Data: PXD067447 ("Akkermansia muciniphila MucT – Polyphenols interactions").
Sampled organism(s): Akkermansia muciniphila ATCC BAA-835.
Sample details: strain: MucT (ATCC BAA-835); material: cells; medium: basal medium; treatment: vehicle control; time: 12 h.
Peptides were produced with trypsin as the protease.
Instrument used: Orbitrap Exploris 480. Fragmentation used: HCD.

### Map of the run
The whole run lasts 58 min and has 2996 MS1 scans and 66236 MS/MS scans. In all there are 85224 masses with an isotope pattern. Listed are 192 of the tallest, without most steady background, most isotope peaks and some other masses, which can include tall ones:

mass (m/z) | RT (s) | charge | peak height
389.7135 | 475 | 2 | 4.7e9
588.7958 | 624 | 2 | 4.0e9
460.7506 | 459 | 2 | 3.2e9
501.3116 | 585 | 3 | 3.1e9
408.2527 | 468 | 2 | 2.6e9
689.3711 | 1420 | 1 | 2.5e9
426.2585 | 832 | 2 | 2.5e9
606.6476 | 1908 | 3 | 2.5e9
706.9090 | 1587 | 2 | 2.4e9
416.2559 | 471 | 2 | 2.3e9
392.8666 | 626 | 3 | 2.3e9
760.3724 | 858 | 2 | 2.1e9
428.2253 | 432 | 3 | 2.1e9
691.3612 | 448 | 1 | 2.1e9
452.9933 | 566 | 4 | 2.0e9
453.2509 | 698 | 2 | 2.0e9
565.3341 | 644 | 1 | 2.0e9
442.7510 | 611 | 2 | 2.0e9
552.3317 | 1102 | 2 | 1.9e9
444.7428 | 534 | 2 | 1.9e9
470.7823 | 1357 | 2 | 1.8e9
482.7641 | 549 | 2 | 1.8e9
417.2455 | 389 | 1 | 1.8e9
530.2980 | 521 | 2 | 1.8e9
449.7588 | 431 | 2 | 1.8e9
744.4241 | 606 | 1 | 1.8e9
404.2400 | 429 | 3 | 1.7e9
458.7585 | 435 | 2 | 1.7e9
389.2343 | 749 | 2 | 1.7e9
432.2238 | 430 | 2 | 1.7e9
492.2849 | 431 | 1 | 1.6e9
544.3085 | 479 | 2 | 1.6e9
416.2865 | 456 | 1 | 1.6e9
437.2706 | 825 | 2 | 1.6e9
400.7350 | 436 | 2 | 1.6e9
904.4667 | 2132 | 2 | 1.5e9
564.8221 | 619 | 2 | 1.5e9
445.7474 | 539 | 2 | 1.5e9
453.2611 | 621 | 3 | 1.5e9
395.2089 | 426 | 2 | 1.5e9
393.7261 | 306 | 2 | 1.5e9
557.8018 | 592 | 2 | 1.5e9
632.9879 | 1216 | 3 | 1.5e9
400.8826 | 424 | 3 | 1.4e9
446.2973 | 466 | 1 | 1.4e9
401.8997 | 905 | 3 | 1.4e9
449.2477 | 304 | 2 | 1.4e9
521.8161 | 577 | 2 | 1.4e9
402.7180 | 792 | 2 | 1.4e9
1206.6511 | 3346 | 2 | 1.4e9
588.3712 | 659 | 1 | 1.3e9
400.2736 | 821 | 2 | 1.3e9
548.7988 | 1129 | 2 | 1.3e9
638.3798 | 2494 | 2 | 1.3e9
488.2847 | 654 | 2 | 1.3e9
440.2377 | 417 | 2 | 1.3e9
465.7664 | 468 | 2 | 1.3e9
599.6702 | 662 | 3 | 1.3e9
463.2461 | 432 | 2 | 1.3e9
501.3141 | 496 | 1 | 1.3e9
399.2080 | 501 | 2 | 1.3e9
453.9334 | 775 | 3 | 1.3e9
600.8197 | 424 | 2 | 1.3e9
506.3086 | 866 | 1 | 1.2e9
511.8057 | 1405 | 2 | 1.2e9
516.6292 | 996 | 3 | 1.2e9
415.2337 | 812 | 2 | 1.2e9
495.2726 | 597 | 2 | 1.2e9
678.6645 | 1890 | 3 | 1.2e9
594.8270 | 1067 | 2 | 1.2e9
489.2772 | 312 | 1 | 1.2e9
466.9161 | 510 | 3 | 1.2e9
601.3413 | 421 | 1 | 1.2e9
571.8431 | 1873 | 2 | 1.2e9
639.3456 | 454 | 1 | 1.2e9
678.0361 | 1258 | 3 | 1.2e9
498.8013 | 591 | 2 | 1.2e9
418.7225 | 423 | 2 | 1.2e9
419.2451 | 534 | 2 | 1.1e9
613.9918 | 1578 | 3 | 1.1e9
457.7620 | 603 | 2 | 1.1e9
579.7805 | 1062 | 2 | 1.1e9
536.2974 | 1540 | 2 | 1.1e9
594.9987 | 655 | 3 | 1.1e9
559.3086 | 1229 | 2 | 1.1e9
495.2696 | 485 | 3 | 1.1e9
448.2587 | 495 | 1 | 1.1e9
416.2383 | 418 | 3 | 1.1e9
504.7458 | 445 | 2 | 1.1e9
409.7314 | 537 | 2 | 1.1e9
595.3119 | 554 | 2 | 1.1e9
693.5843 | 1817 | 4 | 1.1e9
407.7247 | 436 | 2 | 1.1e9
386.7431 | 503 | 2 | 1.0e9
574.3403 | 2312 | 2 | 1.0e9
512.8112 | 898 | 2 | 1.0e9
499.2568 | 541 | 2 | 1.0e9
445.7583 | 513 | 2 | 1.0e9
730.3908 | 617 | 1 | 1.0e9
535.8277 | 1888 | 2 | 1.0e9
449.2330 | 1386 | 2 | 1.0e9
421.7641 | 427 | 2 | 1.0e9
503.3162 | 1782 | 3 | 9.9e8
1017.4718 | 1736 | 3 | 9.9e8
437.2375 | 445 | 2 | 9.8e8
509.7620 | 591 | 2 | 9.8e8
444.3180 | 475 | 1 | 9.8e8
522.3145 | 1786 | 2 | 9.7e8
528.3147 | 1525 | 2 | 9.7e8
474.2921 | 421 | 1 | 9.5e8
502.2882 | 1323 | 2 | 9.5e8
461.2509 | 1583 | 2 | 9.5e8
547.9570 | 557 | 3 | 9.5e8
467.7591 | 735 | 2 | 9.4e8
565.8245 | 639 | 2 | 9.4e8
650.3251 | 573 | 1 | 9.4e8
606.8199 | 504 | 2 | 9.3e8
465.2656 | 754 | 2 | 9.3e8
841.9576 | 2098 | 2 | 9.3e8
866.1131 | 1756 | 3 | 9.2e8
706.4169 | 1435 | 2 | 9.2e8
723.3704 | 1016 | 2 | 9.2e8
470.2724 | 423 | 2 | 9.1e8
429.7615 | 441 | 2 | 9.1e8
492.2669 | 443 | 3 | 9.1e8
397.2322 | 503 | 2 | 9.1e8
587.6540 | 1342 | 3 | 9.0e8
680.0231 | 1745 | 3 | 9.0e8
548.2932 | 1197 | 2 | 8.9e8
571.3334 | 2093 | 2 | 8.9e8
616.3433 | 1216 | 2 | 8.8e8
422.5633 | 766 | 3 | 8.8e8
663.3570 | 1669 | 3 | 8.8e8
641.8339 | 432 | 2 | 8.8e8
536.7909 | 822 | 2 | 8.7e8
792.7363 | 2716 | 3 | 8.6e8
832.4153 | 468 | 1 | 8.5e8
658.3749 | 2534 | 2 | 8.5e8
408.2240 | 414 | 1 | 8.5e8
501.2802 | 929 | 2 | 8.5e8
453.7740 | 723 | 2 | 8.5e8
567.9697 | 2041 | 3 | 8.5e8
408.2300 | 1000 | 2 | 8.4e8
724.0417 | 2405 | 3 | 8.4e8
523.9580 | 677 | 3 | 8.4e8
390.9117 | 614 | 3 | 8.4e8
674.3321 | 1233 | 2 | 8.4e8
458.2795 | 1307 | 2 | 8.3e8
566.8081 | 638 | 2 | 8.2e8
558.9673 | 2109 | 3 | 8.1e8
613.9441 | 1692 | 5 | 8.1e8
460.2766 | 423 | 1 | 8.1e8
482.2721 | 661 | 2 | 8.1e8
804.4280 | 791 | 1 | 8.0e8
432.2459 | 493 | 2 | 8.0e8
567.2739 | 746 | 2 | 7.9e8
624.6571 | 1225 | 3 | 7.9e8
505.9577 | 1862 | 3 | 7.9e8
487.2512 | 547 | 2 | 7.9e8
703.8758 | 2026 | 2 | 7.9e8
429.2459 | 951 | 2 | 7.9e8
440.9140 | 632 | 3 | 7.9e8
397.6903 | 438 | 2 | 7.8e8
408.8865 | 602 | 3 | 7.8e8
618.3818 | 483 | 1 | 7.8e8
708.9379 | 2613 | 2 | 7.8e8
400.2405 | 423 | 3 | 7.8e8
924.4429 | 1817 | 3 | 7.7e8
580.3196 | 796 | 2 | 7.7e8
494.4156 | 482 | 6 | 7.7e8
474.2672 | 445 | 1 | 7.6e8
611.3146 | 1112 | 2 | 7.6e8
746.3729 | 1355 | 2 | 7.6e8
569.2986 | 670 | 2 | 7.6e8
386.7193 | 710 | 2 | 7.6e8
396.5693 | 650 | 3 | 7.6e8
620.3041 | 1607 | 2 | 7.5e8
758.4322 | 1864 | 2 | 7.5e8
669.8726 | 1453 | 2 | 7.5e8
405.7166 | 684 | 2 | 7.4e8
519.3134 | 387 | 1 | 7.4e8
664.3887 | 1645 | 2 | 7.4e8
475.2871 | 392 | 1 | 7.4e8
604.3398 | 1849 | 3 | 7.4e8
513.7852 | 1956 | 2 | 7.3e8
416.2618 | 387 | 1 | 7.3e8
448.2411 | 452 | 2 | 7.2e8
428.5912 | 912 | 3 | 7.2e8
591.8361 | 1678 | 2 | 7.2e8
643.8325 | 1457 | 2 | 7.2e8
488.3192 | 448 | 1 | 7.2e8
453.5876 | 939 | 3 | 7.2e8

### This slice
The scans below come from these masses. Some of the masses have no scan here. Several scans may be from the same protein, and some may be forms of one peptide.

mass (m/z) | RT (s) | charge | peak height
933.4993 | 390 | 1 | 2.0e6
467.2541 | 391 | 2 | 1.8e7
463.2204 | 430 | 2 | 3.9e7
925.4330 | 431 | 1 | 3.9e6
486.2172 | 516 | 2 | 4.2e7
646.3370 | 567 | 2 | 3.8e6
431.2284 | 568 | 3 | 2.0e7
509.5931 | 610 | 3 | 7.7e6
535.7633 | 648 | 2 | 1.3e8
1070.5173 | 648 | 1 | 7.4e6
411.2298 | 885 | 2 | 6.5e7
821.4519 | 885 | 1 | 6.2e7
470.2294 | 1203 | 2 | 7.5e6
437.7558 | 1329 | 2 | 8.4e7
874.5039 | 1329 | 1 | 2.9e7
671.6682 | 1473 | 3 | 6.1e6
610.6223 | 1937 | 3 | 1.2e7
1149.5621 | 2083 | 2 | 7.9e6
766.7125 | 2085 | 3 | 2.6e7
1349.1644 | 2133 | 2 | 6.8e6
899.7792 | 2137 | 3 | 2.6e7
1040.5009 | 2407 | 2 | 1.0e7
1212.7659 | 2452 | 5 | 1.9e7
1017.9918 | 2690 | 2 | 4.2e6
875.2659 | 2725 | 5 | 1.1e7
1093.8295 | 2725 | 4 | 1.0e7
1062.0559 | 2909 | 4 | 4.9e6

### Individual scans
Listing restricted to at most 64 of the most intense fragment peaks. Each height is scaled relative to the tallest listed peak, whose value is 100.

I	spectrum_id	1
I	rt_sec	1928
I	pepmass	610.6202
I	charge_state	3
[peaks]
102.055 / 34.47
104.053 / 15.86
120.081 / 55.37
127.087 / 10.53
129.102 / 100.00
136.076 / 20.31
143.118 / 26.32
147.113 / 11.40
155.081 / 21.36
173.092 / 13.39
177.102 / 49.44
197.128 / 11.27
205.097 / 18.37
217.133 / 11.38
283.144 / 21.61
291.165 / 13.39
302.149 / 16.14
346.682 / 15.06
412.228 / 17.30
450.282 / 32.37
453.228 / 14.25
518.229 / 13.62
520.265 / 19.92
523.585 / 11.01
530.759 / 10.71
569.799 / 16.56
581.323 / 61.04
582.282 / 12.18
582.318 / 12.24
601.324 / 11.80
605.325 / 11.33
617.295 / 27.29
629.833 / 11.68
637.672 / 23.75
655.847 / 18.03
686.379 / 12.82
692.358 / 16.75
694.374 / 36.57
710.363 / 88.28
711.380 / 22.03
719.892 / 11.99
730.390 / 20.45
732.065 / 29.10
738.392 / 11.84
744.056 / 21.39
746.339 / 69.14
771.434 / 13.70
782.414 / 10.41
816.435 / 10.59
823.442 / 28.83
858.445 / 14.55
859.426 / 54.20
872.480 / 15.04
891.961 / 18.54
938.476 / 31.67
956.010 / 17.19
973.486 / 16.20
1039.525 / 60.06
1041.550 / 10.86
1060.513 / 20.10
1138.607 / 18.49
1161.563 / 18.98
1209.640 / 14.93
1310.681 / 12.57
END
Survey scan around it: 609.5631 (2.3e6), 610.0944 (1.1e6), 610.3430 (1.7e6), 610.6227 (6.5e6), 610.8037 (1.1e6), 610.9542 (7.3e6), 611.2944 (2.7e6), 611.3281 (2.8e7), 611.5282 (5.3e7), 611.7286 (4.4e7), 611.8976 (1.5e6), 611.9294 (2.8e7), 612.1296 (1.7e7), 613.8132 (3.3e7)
Likeliest peptide: GFGPFYTSDGAGEHFLK (prob. 90%)
Peak assignments: 147.11 -> y1, 730.39 -> y6, 858.45 -> y8, 973.49 -> y9, 1060.51 -> y10, 530.76 -> y10^2, 1161.56 -> y11, 523.59 -> y14^3, 205.10 -> b2, 129.10 -> y1-18, 177.10 -> a2, 102.06 -> imm(E), 120.08 -> imm(F), 136.08 -> imm(Y)

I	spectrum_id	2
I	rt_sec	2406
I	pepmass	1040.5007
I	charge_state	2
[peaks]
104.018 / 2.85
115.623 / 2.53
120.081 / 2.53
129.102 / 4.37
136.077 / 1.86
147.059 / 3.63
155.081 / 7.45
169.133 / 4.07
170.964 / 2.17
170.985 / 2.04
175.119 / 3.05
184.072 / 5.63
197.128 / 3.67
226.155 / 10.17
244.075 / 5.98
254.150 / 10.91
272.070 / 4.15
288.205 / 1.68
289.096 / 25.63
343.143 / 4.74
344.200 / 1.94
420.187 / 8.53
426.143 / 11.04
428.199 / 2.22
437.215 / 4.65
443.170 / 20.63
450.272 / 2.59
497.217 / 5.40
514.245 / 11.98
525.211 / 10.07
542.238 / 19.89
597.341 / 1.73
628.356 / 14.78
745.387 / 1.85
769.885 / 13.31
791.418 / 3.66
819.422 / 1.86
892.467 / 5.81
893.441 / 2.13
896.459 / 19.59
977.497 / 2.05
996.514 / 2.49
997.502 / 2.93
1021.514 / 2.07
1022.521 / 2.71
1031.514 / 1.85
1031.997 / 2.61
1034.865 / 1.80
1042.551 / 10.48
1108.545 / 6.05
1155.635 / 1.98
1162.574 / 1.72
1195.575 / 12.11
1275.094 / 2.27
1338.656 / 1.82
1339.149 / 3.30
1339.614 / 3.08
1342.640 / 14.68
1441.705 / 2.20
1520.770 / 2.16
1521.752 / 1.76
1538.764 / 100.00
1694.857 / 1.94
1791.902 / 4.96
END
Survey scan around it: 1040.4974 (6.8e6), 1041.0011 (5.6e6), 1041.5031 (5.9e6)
Likeliest peptide: C(+71.04)NPGVPVFSSETYPGWLR (prob. 70%); alternatively other (prob. 30%)
Peak assignments: 175.12 -> y1, 288.21 -> y2, 628.36 -> y5, 791.42 -> y6, 892.47 -> y7, 1021.51 -> y8, 1108.55 -> y9, 1195.58 -> y10, 1342.64 -> y11, 1441.71 -> y12, 1538.76 -> y13, 769.89 -> y13^2, 819.42 -> y14^2, 1694.86 -> y15, 1791.90 -> y16, 896.46 -> y16^2, 289.10 -> b2, 443.17 -> b4, 542.24 -> b5, 272.07 -> b2-17, 426.14 -> b4-17, 525.21 -> b5-17, 147.06 -> a1, 514.25 -> a5, 1032.00 -> p-17^2, 155.08 -> int. PG, 169.13 -> int. VP-28, 197.13 -> int. VP, 254.15 -> int. PGV, 344.20 -> int. PVF, 450.27 -> int. PGVPV, 597.34 -> int. PGVPVF, 120.08 -> imm(F), 136.08 -> imm(Y)

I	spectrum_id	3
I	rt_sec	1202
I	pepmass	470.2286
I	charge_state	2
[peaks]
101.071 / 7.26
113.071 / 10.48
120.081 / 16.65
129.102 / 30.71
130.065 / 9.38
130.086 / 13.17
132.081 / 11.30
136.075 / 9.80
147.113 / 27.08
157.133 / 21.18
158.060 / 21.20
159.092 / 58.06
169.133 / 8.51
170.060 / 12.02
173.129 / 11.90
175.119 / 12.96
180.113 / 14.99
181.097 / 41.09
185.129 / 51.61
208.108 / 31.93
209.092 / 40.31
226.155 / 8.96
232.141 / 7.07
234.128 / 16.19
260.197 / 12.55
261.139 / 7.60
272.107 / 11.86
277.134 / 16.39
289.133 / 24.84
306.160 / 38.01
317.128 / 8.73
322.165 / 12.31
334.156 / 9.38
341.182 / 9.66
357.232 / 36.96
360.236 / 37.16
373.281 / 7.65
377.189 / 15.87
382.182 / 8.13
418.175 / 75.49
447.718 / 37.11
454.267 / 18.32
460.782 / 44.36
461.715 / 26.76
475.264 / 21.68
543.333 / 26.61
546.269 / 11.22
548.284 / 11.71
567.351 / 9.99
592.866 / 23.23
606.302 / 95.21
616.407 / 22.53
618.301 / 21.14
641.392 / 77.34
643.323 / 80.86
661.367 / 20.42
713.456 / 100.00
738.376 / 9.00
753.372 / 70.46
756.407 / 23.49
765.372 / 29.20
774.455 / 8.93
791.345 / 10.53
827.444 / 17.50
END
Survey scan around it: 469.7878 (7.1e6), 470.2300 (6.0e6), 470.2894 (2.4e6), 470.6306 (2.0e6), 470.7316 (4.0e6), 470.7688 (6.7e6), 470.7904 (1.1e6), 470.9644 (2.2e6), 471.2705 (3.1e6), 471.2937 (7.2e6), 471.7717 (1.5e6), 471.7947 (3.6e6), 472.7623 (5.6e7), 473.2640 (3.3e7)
Likeliest peptide: WFMDKGR (prob. 99%)
Peak assignments: 175.12 -> y1, 232.14 -> y2, 360.24 -> y3, 475.26 -> y4, 606.30 -> y5, 753.37 -> y6, 377.19 -> y6^2, 334.16 -> b2, 306.16 -> a2, 461.72 -> p-17^2, 120.08 -> imm(F), 159.09 -> imm(W)

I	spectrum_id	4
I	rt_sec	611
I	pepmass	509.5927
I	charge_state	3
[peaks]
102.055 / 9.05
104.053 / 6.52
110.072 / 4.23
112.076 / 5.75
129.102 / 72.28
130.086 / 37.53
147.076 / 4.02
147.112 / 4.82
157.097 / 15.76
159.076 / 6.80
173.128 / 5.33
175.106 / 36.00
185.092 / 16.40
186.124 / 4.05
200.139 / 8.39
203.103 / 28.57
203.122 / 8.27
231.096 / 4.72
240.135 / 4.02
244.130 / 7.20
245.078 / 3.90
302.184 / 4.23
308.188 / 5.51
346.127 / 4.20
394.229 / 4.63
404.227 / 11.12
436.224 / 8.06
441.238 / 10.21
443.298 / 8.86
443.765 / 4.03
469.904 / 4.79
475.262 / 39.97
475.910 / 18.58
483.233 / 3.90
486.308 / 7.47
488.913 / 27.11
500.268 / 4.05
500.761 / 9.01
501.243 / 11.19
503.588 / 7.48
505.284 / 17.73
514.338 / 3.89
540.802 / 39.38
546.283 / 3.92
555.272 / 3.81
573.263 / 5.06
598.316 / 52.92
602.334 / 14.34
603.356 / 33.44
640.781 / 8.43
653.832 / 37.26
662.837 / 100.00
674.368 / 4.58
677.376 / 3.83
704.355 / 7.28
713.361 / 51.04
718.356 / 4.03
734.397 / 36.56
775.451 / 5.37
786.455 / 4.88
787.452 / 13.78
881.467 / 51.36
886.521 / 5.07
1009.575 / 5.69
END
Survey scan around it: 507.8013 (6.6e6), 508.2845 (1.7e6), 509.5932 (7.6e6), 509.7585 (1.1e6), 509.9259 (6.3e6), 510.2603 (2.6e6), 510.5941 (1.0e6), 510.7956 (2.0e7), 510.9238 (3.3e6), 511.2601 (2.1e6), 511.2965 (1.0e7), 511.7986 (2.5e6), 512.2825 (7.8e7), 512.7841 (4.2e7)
Likeliest peptide: TTEDAKFMKAQTR (prob. 99%)
Peak assignments: 404.23 -> y3, 475.26 -> y4, 603.36 -> y5, 302.18 -> y5^2, 734.40 -> y6, 881.47 -> y7, 441.24 -> y7^2, 505.28 -> y8^2, 540.80 -> y9^2, 598.32 -> y10^2, 662.84 -> y11^2, 713.36 -> y12^2, 475.91 -> y12^3, 203.10 -> b2, 653.83 -> y11-18^2, 704.36 -> y12-18^2, 185.09 -> b2-18, 175.11 -> a2, 503.59 -> p-18^3, 200.14 -> int. AK, 231.10 -> int. TE, 245.08 -> int. ED, 346.13 -> int. TED, 102.06 -> imm(E), 104.05 -> imm(M)

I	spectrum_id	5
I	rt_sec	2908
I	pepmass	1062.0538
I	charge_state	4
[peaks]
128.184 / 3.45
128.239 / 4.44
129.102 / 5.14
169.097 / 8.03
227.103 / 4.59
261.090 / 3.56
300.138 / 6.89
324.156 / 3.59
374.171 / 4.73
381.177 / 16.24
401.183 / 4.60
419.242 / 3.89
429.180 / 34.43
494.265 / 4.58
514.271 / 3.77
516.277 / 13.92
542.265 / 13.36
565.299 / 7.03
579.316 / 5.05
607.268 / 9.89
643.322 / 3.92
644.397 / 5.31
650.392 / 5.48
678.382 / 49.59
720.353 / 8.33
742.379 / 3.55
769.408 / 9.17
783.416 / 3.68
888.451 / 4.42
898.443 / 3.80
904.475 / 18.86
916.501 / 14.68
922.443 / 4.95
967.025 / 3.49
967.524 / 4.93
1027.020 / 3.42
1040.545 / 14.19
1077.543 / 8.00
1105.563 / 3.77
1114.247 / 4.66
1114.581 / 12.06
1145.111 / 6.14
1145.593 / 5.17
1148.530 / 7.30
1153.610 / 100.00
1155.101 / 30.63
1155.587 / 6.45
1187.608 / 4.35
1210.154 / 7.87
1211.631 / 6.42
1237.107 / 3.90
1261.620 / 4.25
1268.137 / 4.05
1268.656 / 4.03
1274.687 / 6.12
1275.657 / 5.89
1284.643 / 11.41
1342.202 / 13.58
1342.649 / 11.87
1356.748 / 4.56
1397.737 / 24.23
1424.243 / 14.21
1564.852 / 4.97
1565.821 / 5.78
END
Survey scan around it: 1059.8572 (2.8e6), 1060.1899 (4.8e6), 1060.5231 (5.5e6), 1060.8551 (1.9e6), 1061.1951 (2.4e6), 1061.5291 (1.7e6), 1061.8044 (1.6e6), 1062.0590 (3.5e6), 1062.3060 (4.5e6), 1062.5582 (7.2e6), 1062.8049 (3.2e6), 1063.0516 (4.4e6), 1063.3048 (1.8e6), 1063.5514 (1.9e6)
Likeliest peptide: LPPEAAVPEPPADIPAMEIPEFTPAVHAGLWENLPKPFR at M+1 (prob. 90%)
Peak assignments: 419.24 -> y3, 644.40 -> y5, 1356.75 -> y11, 1564.85 -> y13, 916.50 -> y16^2, 967.03 -> y17^2, 1040.55 -> y18^2, 1153.61 -> y20^2, 769.41 -> y20^3, 1210.15 -> y21^2, 1274.69 -> y22^2, 1424.24 -> y25^2, 1114.25 -> y30^3, 579.32 -> b6, 678.38 -> b7, 904.48 -> b9, 1284.64 -> b13, 1397.74 -> b14, 1565.82 -> b16, 1145.11 -> y20-17^2, 650.39 -> a7, 169.10 -> int. PA, 227.10 -> int. PE, 261.09 -> int. ME, 300.14 -> int. PAM, 324.16 -> int. PPE, 374.17 -> int. PEF, 381.18 -> int. PPAD, 429.18 -> int. PAME, 494.27 -> int. PPADI, 542.27 -> int. PAMEI, 565.30 -> int. PPEAAV, 967.52 -> y17^2 M+1, 1114.58 -> y30^3 M+1

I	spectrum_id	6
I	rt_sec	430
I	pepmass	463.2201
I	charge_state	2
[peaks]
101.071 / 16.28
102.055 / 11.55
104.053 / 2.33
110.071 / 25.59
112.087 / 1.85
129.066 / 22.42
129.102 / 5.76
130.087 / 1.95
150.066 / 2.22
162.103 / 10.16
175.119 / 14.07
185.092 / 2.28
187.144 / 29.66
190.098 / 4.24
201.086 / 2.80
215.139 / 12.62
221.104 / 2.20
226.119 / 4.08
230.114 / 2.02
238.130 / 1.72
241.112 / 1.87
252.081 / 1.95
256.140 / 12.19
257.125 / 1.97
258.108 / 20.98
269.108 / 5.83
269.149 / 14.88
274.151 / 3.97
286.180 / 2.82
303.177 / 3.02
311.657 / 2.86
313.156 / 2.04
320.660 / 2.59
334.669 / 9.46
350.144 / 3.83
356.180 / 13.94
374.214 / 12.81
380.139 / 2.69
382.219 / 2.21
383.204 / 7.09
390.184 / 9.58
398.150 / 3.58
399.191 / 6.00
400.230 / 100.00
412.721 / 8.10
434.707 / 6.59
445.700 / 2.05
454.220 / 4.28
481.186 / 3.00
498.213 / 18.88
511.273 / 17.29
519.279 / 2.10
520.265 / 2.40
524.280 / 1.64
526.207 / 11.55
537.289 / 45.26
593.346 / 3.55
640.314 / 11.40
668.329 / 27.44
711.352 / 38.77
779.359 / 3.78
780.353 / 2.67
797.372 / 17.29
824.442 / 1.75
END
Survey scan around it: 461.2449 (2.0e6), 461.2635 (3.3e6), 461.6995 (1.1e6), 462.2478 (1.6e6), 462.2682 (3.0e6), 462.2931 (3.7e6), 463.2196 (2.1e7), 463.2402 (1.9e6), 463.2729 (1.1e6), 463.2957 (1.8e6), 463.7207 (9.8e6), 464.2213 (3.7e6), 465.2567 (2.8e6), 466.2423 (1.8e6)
Likeliest peptide: GAEMHPQR (prob. 99%)
Peak assignments: 175.12 -> y1, 303.18 -> y2, 400.23 -> y3, 537.29 -> y4, 269.15 -> y4^2, 668.33 -> y5, 334.67 -> y5^2, 797.37 -> y6, 399.19 -> y6^2, 434.71 -> y7^2, 129.07 -> b2, 258.11 -> b3, 526.21 -> b5, 382.22 -> y3-18, 383.20 -> y3-17, 519.28 -> y4-18, 520.27 -> y4-17, 779.36 -> y6-18, 780.35 -> y6-17, 390.18 -> y6-18^2, 101.07 -> a2, 230.11 -> a3, 498.21 -> a5, 201.09 -> int. AE, 226.12 -> int. PQ, 241.11 -> int. MH-28, 269.11 -> int. MH, 380.14 -> int. EMH-18, 398.15 -> int. EMH, 102.06 -> imm(E), 104.05 -> imm(M), 110.07 -> imm(H), 112.09 -> imm(R-17)
Probably mixed in: TLAEHGAAR (2+, m/z 463.25): 215.14 -> b2, 374.21 -> y4, 511.27 -> y5, 640.31 -> y6, 711.35 -> y7, 824.44 -> y8

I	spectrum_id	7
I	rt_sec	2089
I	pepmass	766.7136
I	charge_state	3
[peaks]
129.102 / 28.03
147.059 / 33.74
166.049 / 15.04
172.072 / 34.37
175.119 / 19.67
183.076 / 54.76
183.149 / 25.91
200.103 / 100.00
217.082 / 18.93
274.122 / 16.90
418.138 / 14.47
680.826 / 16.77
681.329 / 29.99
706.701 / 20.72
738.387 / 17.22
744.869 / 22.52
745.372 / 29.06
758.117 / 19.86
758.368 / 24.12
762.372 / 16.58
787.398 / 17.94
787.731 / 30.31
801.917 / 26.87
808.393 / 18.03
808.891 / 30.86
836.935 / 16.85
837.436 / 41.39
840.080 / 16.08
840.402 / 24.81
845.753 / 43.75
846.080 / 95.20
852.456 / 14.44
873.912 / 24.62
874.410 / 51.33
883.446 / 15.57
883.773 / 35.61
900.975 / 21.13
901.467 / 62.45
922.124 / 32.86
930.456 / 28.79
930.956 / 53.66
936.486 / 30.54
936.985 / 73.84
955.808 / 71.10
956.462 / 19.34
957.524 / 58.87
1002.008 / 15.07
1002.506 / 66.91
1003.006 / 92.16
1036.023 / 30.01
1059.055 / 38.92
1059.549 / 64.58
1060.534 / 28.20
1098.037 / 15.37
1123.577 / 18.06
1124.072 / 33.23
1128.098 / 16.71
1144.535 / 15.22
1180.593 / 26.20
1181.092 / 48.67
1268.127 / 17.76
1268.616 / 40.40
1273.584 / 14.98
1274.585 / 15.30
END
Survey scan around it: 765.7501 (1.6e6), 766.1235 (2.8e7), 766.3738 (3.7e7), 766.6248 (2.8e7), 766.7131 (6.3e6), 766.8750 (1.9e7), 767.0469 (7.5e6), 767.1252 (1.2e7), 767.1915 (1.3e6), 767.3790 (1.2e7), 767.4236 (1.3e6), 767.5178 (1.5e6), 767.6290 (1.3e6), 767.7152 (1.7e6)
Likeliest peptide: NGGPILMTQLENEYGSYQRK (prob. 90%)
Peak assignments: 738.39 -> y6, 901.47 -> y7, 1144.54 -> y9, 1273.58 -> y10, 808.39 -> y13^2, 873.91 -> y14^2, 930.46 -> y15^2, 172.07 -> b2, 1268.62 -> b12, 129.10 -> y1-18, 883.45 -> y7-18, 808.89 -> y13^2 M+1, 874.41 -> y14^2 M+1, 930.96 -> y15^2 M+1, 1274.59 -> y10 M+1

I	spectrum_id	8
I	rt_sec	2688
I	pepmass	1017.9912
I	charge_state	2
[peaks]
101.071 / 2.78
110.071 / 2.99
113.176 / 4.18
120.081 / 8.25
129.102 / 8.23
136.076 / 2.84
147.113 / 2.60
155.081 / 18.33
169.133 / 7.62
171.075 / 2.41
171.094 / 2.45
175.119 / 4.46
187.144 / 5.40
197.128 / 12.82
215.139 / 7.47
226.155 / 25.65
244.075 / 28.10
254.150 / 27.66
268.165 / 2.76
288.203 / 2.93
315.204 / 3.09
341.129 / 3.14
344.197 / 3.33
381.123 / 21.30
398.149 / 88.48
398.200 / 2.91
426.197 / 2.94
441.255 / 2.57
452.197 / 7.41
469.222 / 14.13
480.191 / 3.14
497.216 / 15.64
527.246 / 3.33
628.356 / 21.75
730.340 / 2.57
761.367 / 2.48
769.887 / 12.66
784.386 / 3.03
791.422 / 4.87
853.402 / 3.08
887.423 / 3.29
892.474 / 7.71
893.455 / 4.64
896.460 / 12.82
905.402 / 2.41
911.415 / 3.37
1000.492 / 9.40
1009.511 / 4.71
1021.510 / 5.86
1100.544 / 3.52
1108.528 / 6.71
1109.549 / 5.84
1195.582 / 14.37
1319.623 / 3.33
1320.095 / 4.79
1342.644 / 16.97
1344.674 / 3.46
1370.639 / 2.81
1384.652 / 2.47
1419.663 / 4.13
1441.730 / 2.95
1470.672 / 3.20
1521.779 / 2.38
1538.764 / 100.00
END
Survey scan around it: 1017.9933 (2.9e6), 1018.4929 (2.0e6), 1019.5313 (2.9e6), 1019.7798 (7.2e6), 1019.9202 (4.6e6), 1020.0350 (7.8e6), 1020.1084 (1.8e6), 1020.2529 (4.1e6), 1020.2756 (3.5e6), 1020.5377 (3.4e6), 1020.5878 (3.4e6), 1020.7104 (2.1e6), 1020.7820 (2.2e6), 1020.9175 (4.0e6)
Likeliest peptide: (+26.02)-CNPGVPVFSSETYPGWLR (prob. 85%); alternatively other (prob. 15%)
Peak assignments: 175.12 -> y1, 288.20 -> y2, 628.36 -> y5, 791.42 -> y6, 892.47 -> y7, 1021.51 -> y8, 1108.53 -> y9, 1195.58 -> y10, 1342.64 -> y11, 1441.73 -> y12, 1538.76 -> y13, 769.89 -> y13^2, 896.46 -> y16^2, 244.08 -> b2, 341.13 -> b3, 398.15 -> b4, 497.22 -> b5, 761.37 -> y13-17^2, 381.12 -> b4-17, 480.19 -> b5-17, 469.22 -> a5, 155.08 -> int. PG, 169.13 -> int. VP-28, 197.13 -> int. VP, 254.15 -> int. PGV, 344.20 -> int. PVF, 120.08 -> imm(F), 136.08 -> imm(Y)

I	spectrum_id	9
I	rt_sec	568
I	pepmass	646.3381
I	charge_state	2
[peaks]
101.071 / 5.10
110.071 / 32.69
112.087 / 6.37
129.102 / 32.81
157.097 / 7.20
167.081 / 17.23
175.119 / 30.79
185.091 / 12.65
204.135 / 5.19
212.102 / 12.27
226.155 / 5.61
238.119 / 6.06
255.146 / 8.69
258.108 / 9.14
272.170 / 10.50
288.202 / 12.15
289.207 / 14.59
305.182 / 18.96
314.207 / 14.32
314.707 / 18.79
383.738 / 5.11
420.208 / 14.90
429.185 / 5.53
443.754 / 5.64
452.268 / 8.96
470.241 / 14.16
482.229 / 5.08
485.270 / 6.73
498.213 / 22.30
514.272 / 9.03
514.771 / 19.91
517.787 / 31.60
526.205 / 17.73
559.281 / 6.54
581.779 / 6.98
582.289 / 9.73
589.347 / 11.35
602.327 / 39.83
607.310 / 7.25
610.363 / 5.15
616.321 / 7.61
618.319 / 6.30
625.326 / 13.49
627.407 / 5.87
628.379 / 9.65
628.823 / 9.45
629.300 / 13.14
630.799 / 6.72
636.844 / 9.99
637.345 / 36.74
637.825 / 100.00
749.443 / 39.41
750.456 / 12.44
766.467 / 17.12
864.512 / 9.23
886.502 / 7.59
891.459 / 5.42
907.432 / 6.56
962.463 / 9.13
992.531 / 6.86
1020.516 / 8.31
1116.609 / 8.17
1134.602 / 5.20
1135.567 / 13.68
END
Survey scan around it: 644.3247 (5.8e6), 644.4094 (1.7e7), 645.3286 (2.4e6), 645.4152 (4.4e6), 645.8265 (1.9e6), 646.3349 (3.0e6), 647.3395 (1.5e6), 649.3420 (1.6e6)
Against scan 6, this peptide measures about 366.24 Da heavier. Recurring here: that scan's b3, b5 and y1. Moved by the same mass, divided by the ion's charge: scan 6's y3 to 766.47 (y6 here), y4^2 to 452.27 (y7^2 here), y5^2 to 517.79 (y8^2 here).
Likeliest peptide: GAEMHPQRIPR (prob. 99%)
Peak assignments: 175.12 -> y1, 272.17 -> y2, 766.47 -> y6, 383.74 -> y6^2, 452.27 -> y7^2, 517.79 -> y8^2, 258.11 -> b3, 526.21 -> b5, 559.28 -> b10^2, 255.15 -> y2-17, 749.44 -> y6-17, 886.50 -> y7-17, 443.75 -> y7-17^2, 101.07 -> a2, 498.21 -> a5, 637.83 -> p-17^2, 110.07 -> imm(H), 112.09 -> imm(R-17)

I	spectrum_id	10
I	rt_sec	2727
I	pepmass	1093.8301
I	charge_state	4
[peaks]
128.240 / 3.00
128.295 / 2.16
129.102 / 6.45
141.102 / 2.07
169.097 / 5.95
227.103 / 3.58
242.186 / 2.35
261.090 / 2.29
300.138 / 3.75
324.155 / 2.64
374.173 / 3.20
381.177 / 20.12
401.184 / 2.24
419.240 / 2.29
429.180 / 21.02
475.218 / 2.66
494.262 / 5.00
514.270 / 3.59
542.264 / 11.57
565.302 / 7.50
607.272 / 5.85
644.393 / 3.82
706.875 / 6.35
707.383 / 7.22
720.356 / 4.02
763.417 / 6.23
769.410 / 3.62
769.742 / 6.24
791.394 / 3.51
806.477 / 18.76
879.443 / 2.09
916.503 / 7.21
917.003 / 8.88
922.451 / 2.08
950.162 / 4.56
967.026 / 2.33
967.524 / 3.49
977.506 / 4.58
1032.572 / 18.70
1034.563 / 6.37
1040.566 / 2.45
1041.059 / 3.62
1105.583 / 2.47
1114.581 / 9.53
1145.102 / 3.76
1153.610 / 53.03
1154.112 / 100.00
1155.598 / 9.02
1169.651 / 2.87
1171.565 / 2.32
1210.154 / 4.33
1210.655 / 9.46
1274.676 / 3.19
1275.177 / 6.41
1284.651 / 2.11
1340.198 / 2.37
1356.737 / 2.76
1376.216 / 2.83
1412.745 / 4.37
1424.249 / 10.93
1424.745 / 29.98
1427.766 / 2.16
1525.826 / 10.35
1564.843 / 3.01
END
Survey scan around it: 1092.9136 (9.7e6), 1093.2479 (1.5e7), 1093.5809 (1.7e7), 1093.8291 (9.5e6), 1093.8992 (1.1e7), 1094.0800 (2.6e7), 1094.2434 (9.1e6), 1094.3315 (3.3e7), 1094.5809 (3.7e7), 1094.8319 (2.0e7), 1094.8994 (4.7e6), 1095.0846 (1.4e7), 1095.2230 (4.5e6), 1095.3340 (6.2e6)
Likeliest peptide: KLPPEAAVPEPPADIPAMEIPEFTPAVHAGLWENLPKPFR (prob. 90%)
Peak assignments: 419.24 -> y3, 644.39 -> y5, 1356.74 -> y11, 1427.77 -> y12, 1564.84 -> y13, 916.50 -> y16^2, 967.03 -> y17^2, 1040.57 -> y18^2, 1153.61 -> y20^2, 769.41 -> y20^3, 1210.15 -> y21^2, 1274.68 -> y22^2, 1340.20 -> y23^2, 1424.25 -> y25^2, 242.19 -> b2, 806.48 -> b8, 1032.57 -> b10, 1412.75 -> b14, 706.88 -> b14^2, 1525.83 -> b15, 763.42 -> b15^2, 977.51 -> b19^2, 1145.10 -> y20-17^2, 300.14 -> int. PAM, 324.16 -> int. PPE, 374.17 -> int. MEI, 381.18 -> int. PPAD, 429.18 -> int. PAME, 475.22 -> int. PEFT, 494.26 -> int. PPADI, 542.26 -> int. PAMEI, 565.30 -> int. PPEAAV, 607.27 -> int. PEPPAD, 707.38 -> b14^2 M+1, 769.74 -> y20^3 M+1, 917.00 -> y16^2 M+1, 967.52 -> y17^2 M+1, 1041.06 -> y18^2 M+1, 1154.11 -> y20^2 M+1, 1210.66 -> y21^2 M+1, 1275.18 -> y22^2 M+1, 1424.75 -> y25^2 M+1

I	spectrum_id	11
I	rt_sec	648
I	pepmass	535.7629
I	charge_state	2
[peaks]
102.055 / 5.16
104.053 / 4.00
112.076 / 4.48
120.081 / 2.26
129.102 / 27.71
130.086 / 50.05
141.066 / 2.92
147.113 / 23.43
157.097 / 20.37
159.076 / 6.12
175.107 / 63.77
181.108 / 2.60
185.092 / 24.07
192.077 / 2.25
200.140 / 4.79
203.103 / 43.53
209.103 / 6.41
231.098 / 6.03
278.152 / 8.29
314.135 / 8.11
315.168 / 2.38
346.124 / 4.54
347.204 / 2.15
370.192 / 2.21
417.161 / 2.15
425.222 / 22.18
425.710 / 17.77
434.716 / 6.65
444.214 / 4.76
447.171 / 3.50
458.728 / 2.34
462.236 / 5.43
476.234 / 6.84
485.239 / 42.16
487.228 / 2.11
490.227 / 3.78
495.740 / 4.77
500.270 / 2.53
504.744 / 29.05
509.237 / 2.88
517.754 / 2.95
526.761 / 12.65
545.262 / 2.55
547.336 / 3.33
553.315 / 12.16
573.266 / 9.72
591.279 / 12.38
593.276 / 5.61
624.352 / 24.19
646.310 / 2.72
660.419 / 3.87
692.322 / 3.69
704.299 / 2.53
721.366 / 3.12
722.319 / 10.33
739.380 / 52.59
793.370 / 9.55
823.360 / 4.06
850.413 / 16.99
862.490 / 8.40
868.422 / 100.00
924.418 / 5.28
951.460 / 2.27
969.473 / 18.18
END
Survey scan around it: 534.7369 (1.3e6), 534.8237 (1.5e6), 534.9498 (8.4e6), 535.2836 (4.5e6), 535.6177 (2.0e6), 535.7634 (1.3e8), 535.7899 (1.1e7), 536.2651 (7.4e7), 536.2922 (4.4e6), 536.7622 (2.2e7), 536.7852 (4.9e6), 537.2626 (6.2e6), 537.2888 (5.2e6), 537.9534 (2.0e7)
Compared with scan 4, the neutral mass is about 456.25 Da lighter. Recurring here: scan 4's b2. Moved by the same mass, divided by the ion's charge: scan 4's y5 to 147.11 (y1 here), y6 to 278.15 (y2 here), y7 to 425.22 (y3 here), y10^2 to 370.19 (y6^2 here), y11^2 to 434.72 (y7^2 here).
Likeliest peptide: TTEDAKFMK (prob. 99%)
Peak assignments: 147.11 -> y1, 278.15 -> y2, 425.22 -> y3, 553.32 -> y4, 624.35 -> y5, 739.38 -> y6, 370.19 -> y6^2, 868.42 -> y7, 434.72 -> y7^2, 969.47 -> y8, 485.24 -> y8^2, 203.10 -> b2, 447.17 -> b4, 646.31 -> b6, 793.37 -> b7, 924.42 -> b8, 129.10 -> y1-18, 130.09 -> y1-17, 721.37 -> y6-18, 850.41 -> y7-18, 425.71 -> y7-18^2, 951.46 -> y8-18, 476.23 -> y8-18^2, 185.09 -> b2-18, 314.14 -> b3-18, 175.11 -> a2, 526.76 -> p-18^2, 200.14 -> int. AK, 231.10 -> int. TE, 315.17 -> int. DAK, 346.12 -> int. TED, 417.16 -> int. TEDA, 462.24 -> int. DAKF, 102.06 -> imm(E), 104.05 -> imm(M), 120.08 -> imm(F)

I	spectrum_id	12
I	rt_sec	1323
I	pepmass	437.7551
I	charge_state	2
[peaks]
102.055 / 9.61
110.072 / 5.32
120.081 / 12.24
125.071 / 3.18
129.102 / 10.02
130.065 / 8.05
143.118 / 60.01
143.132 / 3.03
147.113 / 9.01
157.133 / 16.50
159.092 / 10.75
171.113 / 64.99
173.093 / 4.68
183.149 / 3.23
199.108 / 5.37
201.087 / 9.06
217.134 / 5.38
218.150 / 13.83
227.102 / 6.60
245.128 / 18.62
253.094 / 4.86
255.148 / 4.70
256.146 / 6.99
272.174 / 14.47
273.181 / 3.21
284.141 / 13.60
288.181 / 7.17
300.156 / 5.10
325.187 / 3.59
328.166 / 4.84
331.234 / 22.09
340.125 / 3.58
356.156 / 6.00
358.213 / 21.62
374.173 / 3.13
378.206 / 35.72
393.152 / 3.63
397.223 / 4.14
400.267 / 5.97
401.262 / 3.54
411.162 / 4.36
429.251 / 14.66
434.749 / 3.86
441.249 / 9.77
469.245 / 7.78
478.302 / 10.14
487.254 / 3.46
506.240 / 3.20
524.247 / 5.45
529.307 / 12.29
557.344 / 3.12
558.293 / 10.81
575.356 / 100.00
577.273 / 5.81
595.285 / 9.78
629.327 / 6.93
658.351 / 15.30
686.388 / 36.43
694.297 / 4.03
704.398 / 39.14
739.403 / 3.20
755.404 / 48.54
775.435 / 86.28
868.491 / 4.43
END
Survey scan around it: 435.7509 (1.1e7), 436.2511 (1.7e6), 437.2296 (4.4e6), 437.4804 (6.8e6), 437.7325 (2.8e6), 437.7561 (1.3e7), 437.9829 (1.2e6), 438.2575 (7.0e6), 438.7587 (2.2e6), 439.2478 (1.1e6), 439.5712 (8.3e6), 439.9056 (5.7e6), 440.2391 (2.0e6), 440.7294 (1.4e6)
Likeliest peptide: VAEPFLAK (prob. 99%)
Peak assignments: 147.11 -> y1, 218.15 -> y2, 331.23 -> y3, 478.30 -> y4, 575.36 -> y5, 288.18 -> y5^2, 704.40 -> y6, 775.44 -> y7, 171.11 -> b2, 300.16 -> b3, 129.10 -> y1-18, 686.39 -> y6-18, 143.12 -> a2, 173.09 -> int. AE-28, 199.11 -> int. EP-28, 201.09 -> int. AE, 217.13 -> int. PF-28, 227.10 -> int. EP, 245.13 -> int. PF, 358.21 -> int. PFL, 374.17 -> int. EPF, 429.25 -> int. PFLA, 487.25 -> int. EPFL, 102.06 -> imm(E), 120.08 -> imm(F)
Probably mixed in: AIDHSAPWLPEEKPR (4+, m/z 437.23): 272.17 -> y2, 400.27 -> y3, 524.25 -> b5, 529.31 -> y4, 595.29 -> b6, 658.35 -> y5, 755.40 -> y6, 868.49 -> y7

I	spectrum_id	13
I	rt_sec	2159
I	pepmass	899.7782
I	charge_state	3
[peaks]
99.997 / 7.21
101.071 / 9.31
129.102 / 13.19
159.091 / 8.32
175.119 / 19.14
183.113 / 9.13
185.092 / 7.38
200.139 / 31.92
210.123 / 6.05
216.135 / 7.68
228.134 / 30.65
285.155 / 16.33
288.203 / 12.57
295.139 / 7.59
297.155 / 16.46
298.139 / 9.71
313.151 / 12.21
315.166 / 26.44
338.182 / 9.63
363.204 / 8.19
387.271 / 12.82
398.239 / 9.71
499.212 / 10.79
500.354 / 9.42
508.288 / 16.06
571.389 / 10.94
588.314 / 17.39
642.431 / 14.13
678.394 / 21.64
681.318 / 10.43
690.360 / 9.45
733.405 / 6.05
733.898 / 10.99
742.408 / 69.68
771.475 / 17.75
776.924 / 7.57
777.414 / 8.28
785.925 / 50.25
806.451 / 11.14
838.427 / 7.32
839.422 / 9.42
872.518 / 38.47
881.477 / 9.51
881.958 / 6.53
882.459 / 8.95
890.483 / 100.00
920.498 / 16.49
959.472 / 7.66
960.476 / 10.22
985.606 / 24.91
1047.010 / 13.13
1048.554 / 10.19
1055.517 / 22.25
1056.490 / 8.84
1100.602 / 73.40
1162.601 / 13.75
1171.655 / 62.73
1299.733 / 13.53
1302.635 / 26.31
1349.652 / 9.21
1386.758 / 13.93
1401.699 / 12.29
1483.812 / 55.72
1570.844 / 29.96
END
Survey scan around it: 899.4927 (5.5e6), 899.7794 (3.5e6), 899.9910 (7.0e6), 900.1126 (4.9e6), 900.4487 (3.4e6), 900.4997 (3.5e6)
Likeliest peptide: SKFPQPPYFEQWNQNQGIAVYR (prob. 99%)
Peak assignments: 175.12 -> y1, 338.18 -> y2, 508.29 -> y4, 678.39 -> y6, 806.45 -> y7, 920.50 -> y8, 1048.55 -> y9, 1162.60 -> y10, 1055.52 -> y17^2, 216.14 -> b2, 363.20 -> b3, 588.31 -> b5, 1349.65 -> b11, 101.07 -> imm(Q), 159.09 -> imm(W)
Probably mixed in: QVSPSQADLTEAALVLR (2+, m/z 899.49): 228.13 -> b2, 288.20 -> y2, 315.17 -> b3, 387.27 -> y3, 500.35 -> y4, 571.39 -> y5, 642.43 -> y6, 771.48 -> y7, 872.52 -> y8, 985.61 -> y9, 1299.73 -> y12, 1386.76 -> y13, 1483.81 -> y14, 1570.84 -> y15

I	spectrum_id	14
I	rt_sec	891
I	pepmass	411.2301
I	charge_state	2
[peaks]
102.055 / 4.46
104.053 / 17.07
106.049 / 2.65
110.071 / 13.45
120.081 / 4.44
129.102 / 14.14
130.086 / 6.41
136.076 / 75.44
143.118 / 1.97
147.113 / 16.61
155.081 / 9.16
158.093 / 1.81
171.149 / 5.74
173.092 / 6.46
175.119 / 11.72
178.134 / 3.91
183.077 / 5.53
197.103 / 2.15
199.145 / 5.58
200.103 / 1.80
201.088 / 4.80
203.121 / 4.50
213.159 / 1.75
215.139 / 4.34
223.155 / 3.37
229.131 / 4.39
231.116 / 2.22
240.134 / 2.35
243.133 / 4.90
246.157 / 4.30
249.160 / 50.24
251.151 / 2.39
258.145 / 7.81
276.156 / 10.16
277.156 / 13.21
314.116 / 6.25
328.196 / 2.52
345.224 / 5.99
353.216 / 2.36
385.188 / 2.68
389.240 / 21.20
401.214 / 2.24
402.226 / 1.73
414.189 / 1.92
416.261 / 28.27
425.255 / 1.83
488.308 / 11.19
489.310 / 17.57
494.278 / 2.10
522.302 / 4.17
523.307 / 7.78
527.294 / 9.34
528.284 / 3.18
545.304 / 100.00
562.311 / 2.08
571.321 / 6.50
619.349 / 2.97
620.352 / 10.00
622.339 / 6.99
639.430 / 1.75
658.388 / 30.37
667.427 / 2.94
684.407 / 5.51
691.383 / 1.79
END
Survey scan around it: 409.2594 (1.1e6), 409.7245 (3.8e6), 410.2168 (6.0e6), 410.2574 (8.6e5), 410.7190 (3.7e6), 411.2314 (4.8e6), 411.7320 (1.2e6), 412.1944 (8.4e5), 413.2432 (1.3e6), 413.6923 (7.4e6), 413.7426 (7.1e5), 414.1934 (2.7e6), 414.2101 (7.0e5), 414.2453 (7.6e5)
Likeliest peptide: YLEAVAR (prob. 99%)
Peak assignments: 175.12 -> y1, 246.16 -> y2, 345.22 -> y3, 416.26 -> y4, 545.30 -> y5, 658.39 -> y6, 277.16 -> b2, 158.09 -> y1-17, 229.13 -> y2-17, 328.20 -> y3-17, 527.29 -> y5-18, 249.16 -> a2, 402.23 -> p-18^2, 173.09 -> int. EA-28, 183.08 -> int. EA-18, 201.09 -> int. EA, 215.14 -> int. LE-28, 243.13 -> int. LE, 102.06 -> imm(E), 136.08 -> imm(Y)

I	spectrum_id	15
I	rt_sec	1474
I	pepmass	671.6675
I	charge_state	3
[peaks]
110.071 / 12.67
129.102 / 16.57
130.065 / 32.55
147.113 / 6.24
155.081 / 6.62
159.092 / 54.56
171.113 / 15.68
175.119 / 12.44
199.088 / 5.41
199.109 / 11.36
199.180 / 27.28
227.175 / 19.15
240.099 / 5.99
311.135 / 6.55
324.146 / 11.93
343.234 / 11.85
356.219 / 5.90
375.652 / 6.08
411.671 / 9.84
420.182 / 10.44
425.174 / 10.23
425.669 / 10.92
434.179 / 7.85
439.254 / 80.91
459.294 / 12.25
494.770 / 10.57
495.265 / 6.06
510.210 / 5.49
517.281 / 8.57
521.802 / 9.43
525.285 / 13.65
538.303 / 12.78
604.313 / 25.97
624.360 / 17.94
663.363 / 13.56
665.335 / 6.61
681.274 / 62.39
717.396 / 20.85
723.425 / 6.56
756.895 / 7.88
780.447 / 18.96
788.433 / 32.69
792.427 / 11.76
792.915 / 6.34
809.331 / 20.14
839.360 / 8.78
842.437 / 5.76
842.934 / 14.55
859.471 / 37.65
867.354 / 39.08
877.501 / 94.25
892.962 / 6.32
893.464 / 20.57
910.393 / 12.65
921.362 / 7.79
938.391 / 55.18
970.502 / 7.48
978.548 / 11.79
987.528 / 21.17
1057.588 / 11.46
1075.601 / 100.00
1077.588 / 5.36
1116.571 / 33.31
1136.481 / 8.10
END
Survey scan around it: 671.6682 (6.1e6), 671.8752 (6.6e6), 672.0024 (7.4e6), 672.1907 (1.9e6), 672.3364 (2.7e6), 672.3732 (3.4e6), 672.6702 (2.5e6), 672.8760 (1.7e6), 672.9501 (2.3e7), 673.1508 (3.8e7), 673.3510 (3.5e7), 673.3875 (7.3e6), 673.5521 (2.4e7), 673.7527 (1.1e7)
Likeliest peptide: HWGEGNWAPTPGVVNHVR (prob. 99%)
Peak assignments: 175.12 -> y1, 525.29 -> y4, 624.36 -> y5, 723.43 -> y6, 780.45 -> y7, 877.50 -> y8, 439.25 -> y8^2, 978.55 -> y9, 1075.60 -> y10, 538.30 -> y10^2, 324.15 -> b2, 510.21 -> b4, 681.27 -> b6, 867.35 -> b7, 434.18 -> b7^2, 938.39 -> b8, 1136.48 -> b10, 1057.59 -> y10-18, 425.17 -> b7-18^2, 425.67 -> b7-17^2, 921.36 -> b8-17, 839.36 -> a7, 910.39 -> a8, 155.08 -> int. PG, 171.11 -> int. PT-28, 199.11 -> int. PT, 110.07 -> imm(H), 159.09 -> imm(W)

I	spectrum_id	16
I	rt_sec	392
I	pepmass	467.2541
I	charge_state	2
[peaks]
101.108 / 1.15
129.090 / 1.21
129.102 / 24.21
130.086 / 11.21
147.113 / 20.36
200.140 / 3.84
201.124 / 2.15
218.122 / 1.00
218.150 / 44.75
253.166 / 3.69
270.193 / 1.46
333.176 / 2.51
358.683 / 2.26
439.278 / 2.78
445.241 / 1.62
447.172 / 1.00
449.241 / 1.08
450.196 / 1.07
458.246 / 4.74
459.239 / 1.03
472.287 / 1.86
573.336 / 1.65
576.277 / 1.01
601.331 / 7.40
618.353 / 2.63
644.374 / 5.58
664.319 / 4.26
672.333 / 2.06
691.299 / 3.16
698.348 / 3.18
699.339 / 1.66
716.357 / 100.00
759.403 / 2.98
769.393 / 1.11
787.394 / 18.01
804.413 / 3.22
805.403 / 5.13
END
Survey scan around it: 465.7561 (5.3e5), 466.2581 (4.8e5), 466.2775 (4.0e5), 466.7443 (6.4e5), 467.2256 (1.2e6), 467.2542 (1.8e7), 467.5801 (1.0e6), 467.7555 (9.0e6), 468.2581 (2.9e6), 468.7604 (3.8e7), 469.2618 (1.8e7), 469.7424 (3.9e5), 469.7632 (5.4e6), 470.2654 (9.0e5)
Likeliest peptide: LRTTEDAK (prob. 99%)
Peak assignments: 147.11 -> y1, 218.15 -> y2, 333.18 -> y3, 664.32 -> y6, 270.19 -> b2, 472.29 -> b4, 601.33 -> b5, 716.36 -> b6, 358.68 -> b6^2, 787.39 -> b7, 129.10 -> y1-18, 130.09 -> y1-17, 200.14 -> y2-18, 201.12 -> y2-17, 253.17 -> b2-17, 698.35 -> b6-18, 573.34 -> a5, 759.40 -> a7, 458.25 -> p-18^2, 447.17 -> int. TTED, 101.11 -> imm(K)

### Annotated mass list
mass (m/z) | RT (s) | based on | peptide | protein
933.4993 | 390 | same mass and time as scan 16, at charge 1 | LRTTEDAK | Beta-galactosidase (B2UQ71)
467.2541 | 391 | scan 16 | LRTTEDAK | Beta-galactosidase (B2UQ71)
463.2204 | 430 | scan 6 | GAEMHPQR | Beta-galactosidase (B2UQ71)
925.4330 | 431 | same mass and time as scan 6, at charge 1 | GAEMHPQR | Beta-galactosidase (B2UQ71)
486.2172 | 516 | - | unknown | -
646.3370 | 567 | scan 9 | GAEMHPQRIPR | Beta-galactosidase (B2UQ71)
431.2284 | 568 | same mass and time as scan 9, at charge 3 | GAEMHPQRIPR | Beta-galactosidase (B2UQ71)
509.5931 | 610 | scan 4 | TTEDAKFMKAQTR | Beta-galactosidase (B2UQ71)
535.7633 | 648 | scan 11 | TTEDAKFMK | Beta-galactosidase (B2UQ71)
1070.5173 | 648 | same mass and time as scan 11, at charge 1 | TTEDAKFMK | Beta-galactosidase (B2UQ71)
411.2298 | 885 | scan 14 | YLEAVAR | Beta-galactosidase (B2UQ71)
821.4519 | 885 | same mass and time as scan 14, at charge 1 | YLEAVAR | Beta-galactosidase (B2UQ71)
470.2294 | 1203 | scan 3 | WFMDKGR | Beta-galactosidase (B2UQ71)
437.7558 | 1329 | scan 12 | VAEPFLAK | Beta-galactosidase (B2UQ71)
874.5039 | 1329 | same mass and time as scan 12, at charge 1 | VAEPFLAK | Beta-galactosidase (B2UQ71)
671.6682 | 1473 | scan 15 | HWGEGNWAPTPGVVNHVR | Beta-galactosidase (B2UQ71)
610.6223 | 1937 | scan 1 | GFGPFYTSDGAGEHFLK | Beta-galactosidase (B2UQ71)
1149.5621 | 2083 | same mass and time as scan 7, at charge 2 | NGGPILMTQLENEYGSYQRK | Beta-galactosidase (B2UQ71)
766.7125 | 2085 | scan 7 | NGGPILMTQLENEYGSYQRK | Beta-galactosidase (B2UQ71)
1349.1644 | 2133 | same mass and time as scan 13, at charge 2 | SKFPQPPYFEQWNQNQGIAVYR | Beta-galactosidase (B2UQ71)
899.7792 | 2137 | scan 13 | SKFPQPPYFEQWNQNQGIAVYR | Beta-galactosidase (B2UQ71)
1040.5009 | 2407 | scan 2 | C(+71.04)NPGVPVFSSETYPGWLR (uncertain) | Beta-galactosidase (B2UQ71), if the peptide is right
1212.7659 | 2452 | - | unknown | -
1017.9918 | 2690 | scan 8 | (+26.02)-CNPGVPVFSSETYPGWLR | Beta-galactosidase (B2UQ71)
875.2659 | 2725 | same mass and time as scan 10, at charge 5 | KLPPEAAVPEPPADIPAMEIPEFTPAVHAGLWENLPKPFR | Beta-galactosidase (B2UQ71)
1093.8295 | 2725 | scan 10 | KLPPEAAVPEPPADIPAMEIPEFTPAVHAGLWENLPKPFR | Beta-galactosidase (B2UQ71)
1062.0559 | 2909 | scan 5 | LPPEAAVPEPPADIPAMEIPEFTPAVHAGLWENLPKPFR at M+1 | Beta-galactosidase (B2UQ71)

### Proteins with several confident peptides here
- Scans 1, 3, 4, 5, 6, 7, 8, 9, 10, 11, 12, 13, 14, 15 and 16: 15 peptides of Beta-galactosidase (Amuc_0771, B2UQ71). These scans cover residues 66-76, 162-211, 227-243, 269-311 and 371-432 of its 643 residues. Scan 2 may belong here too.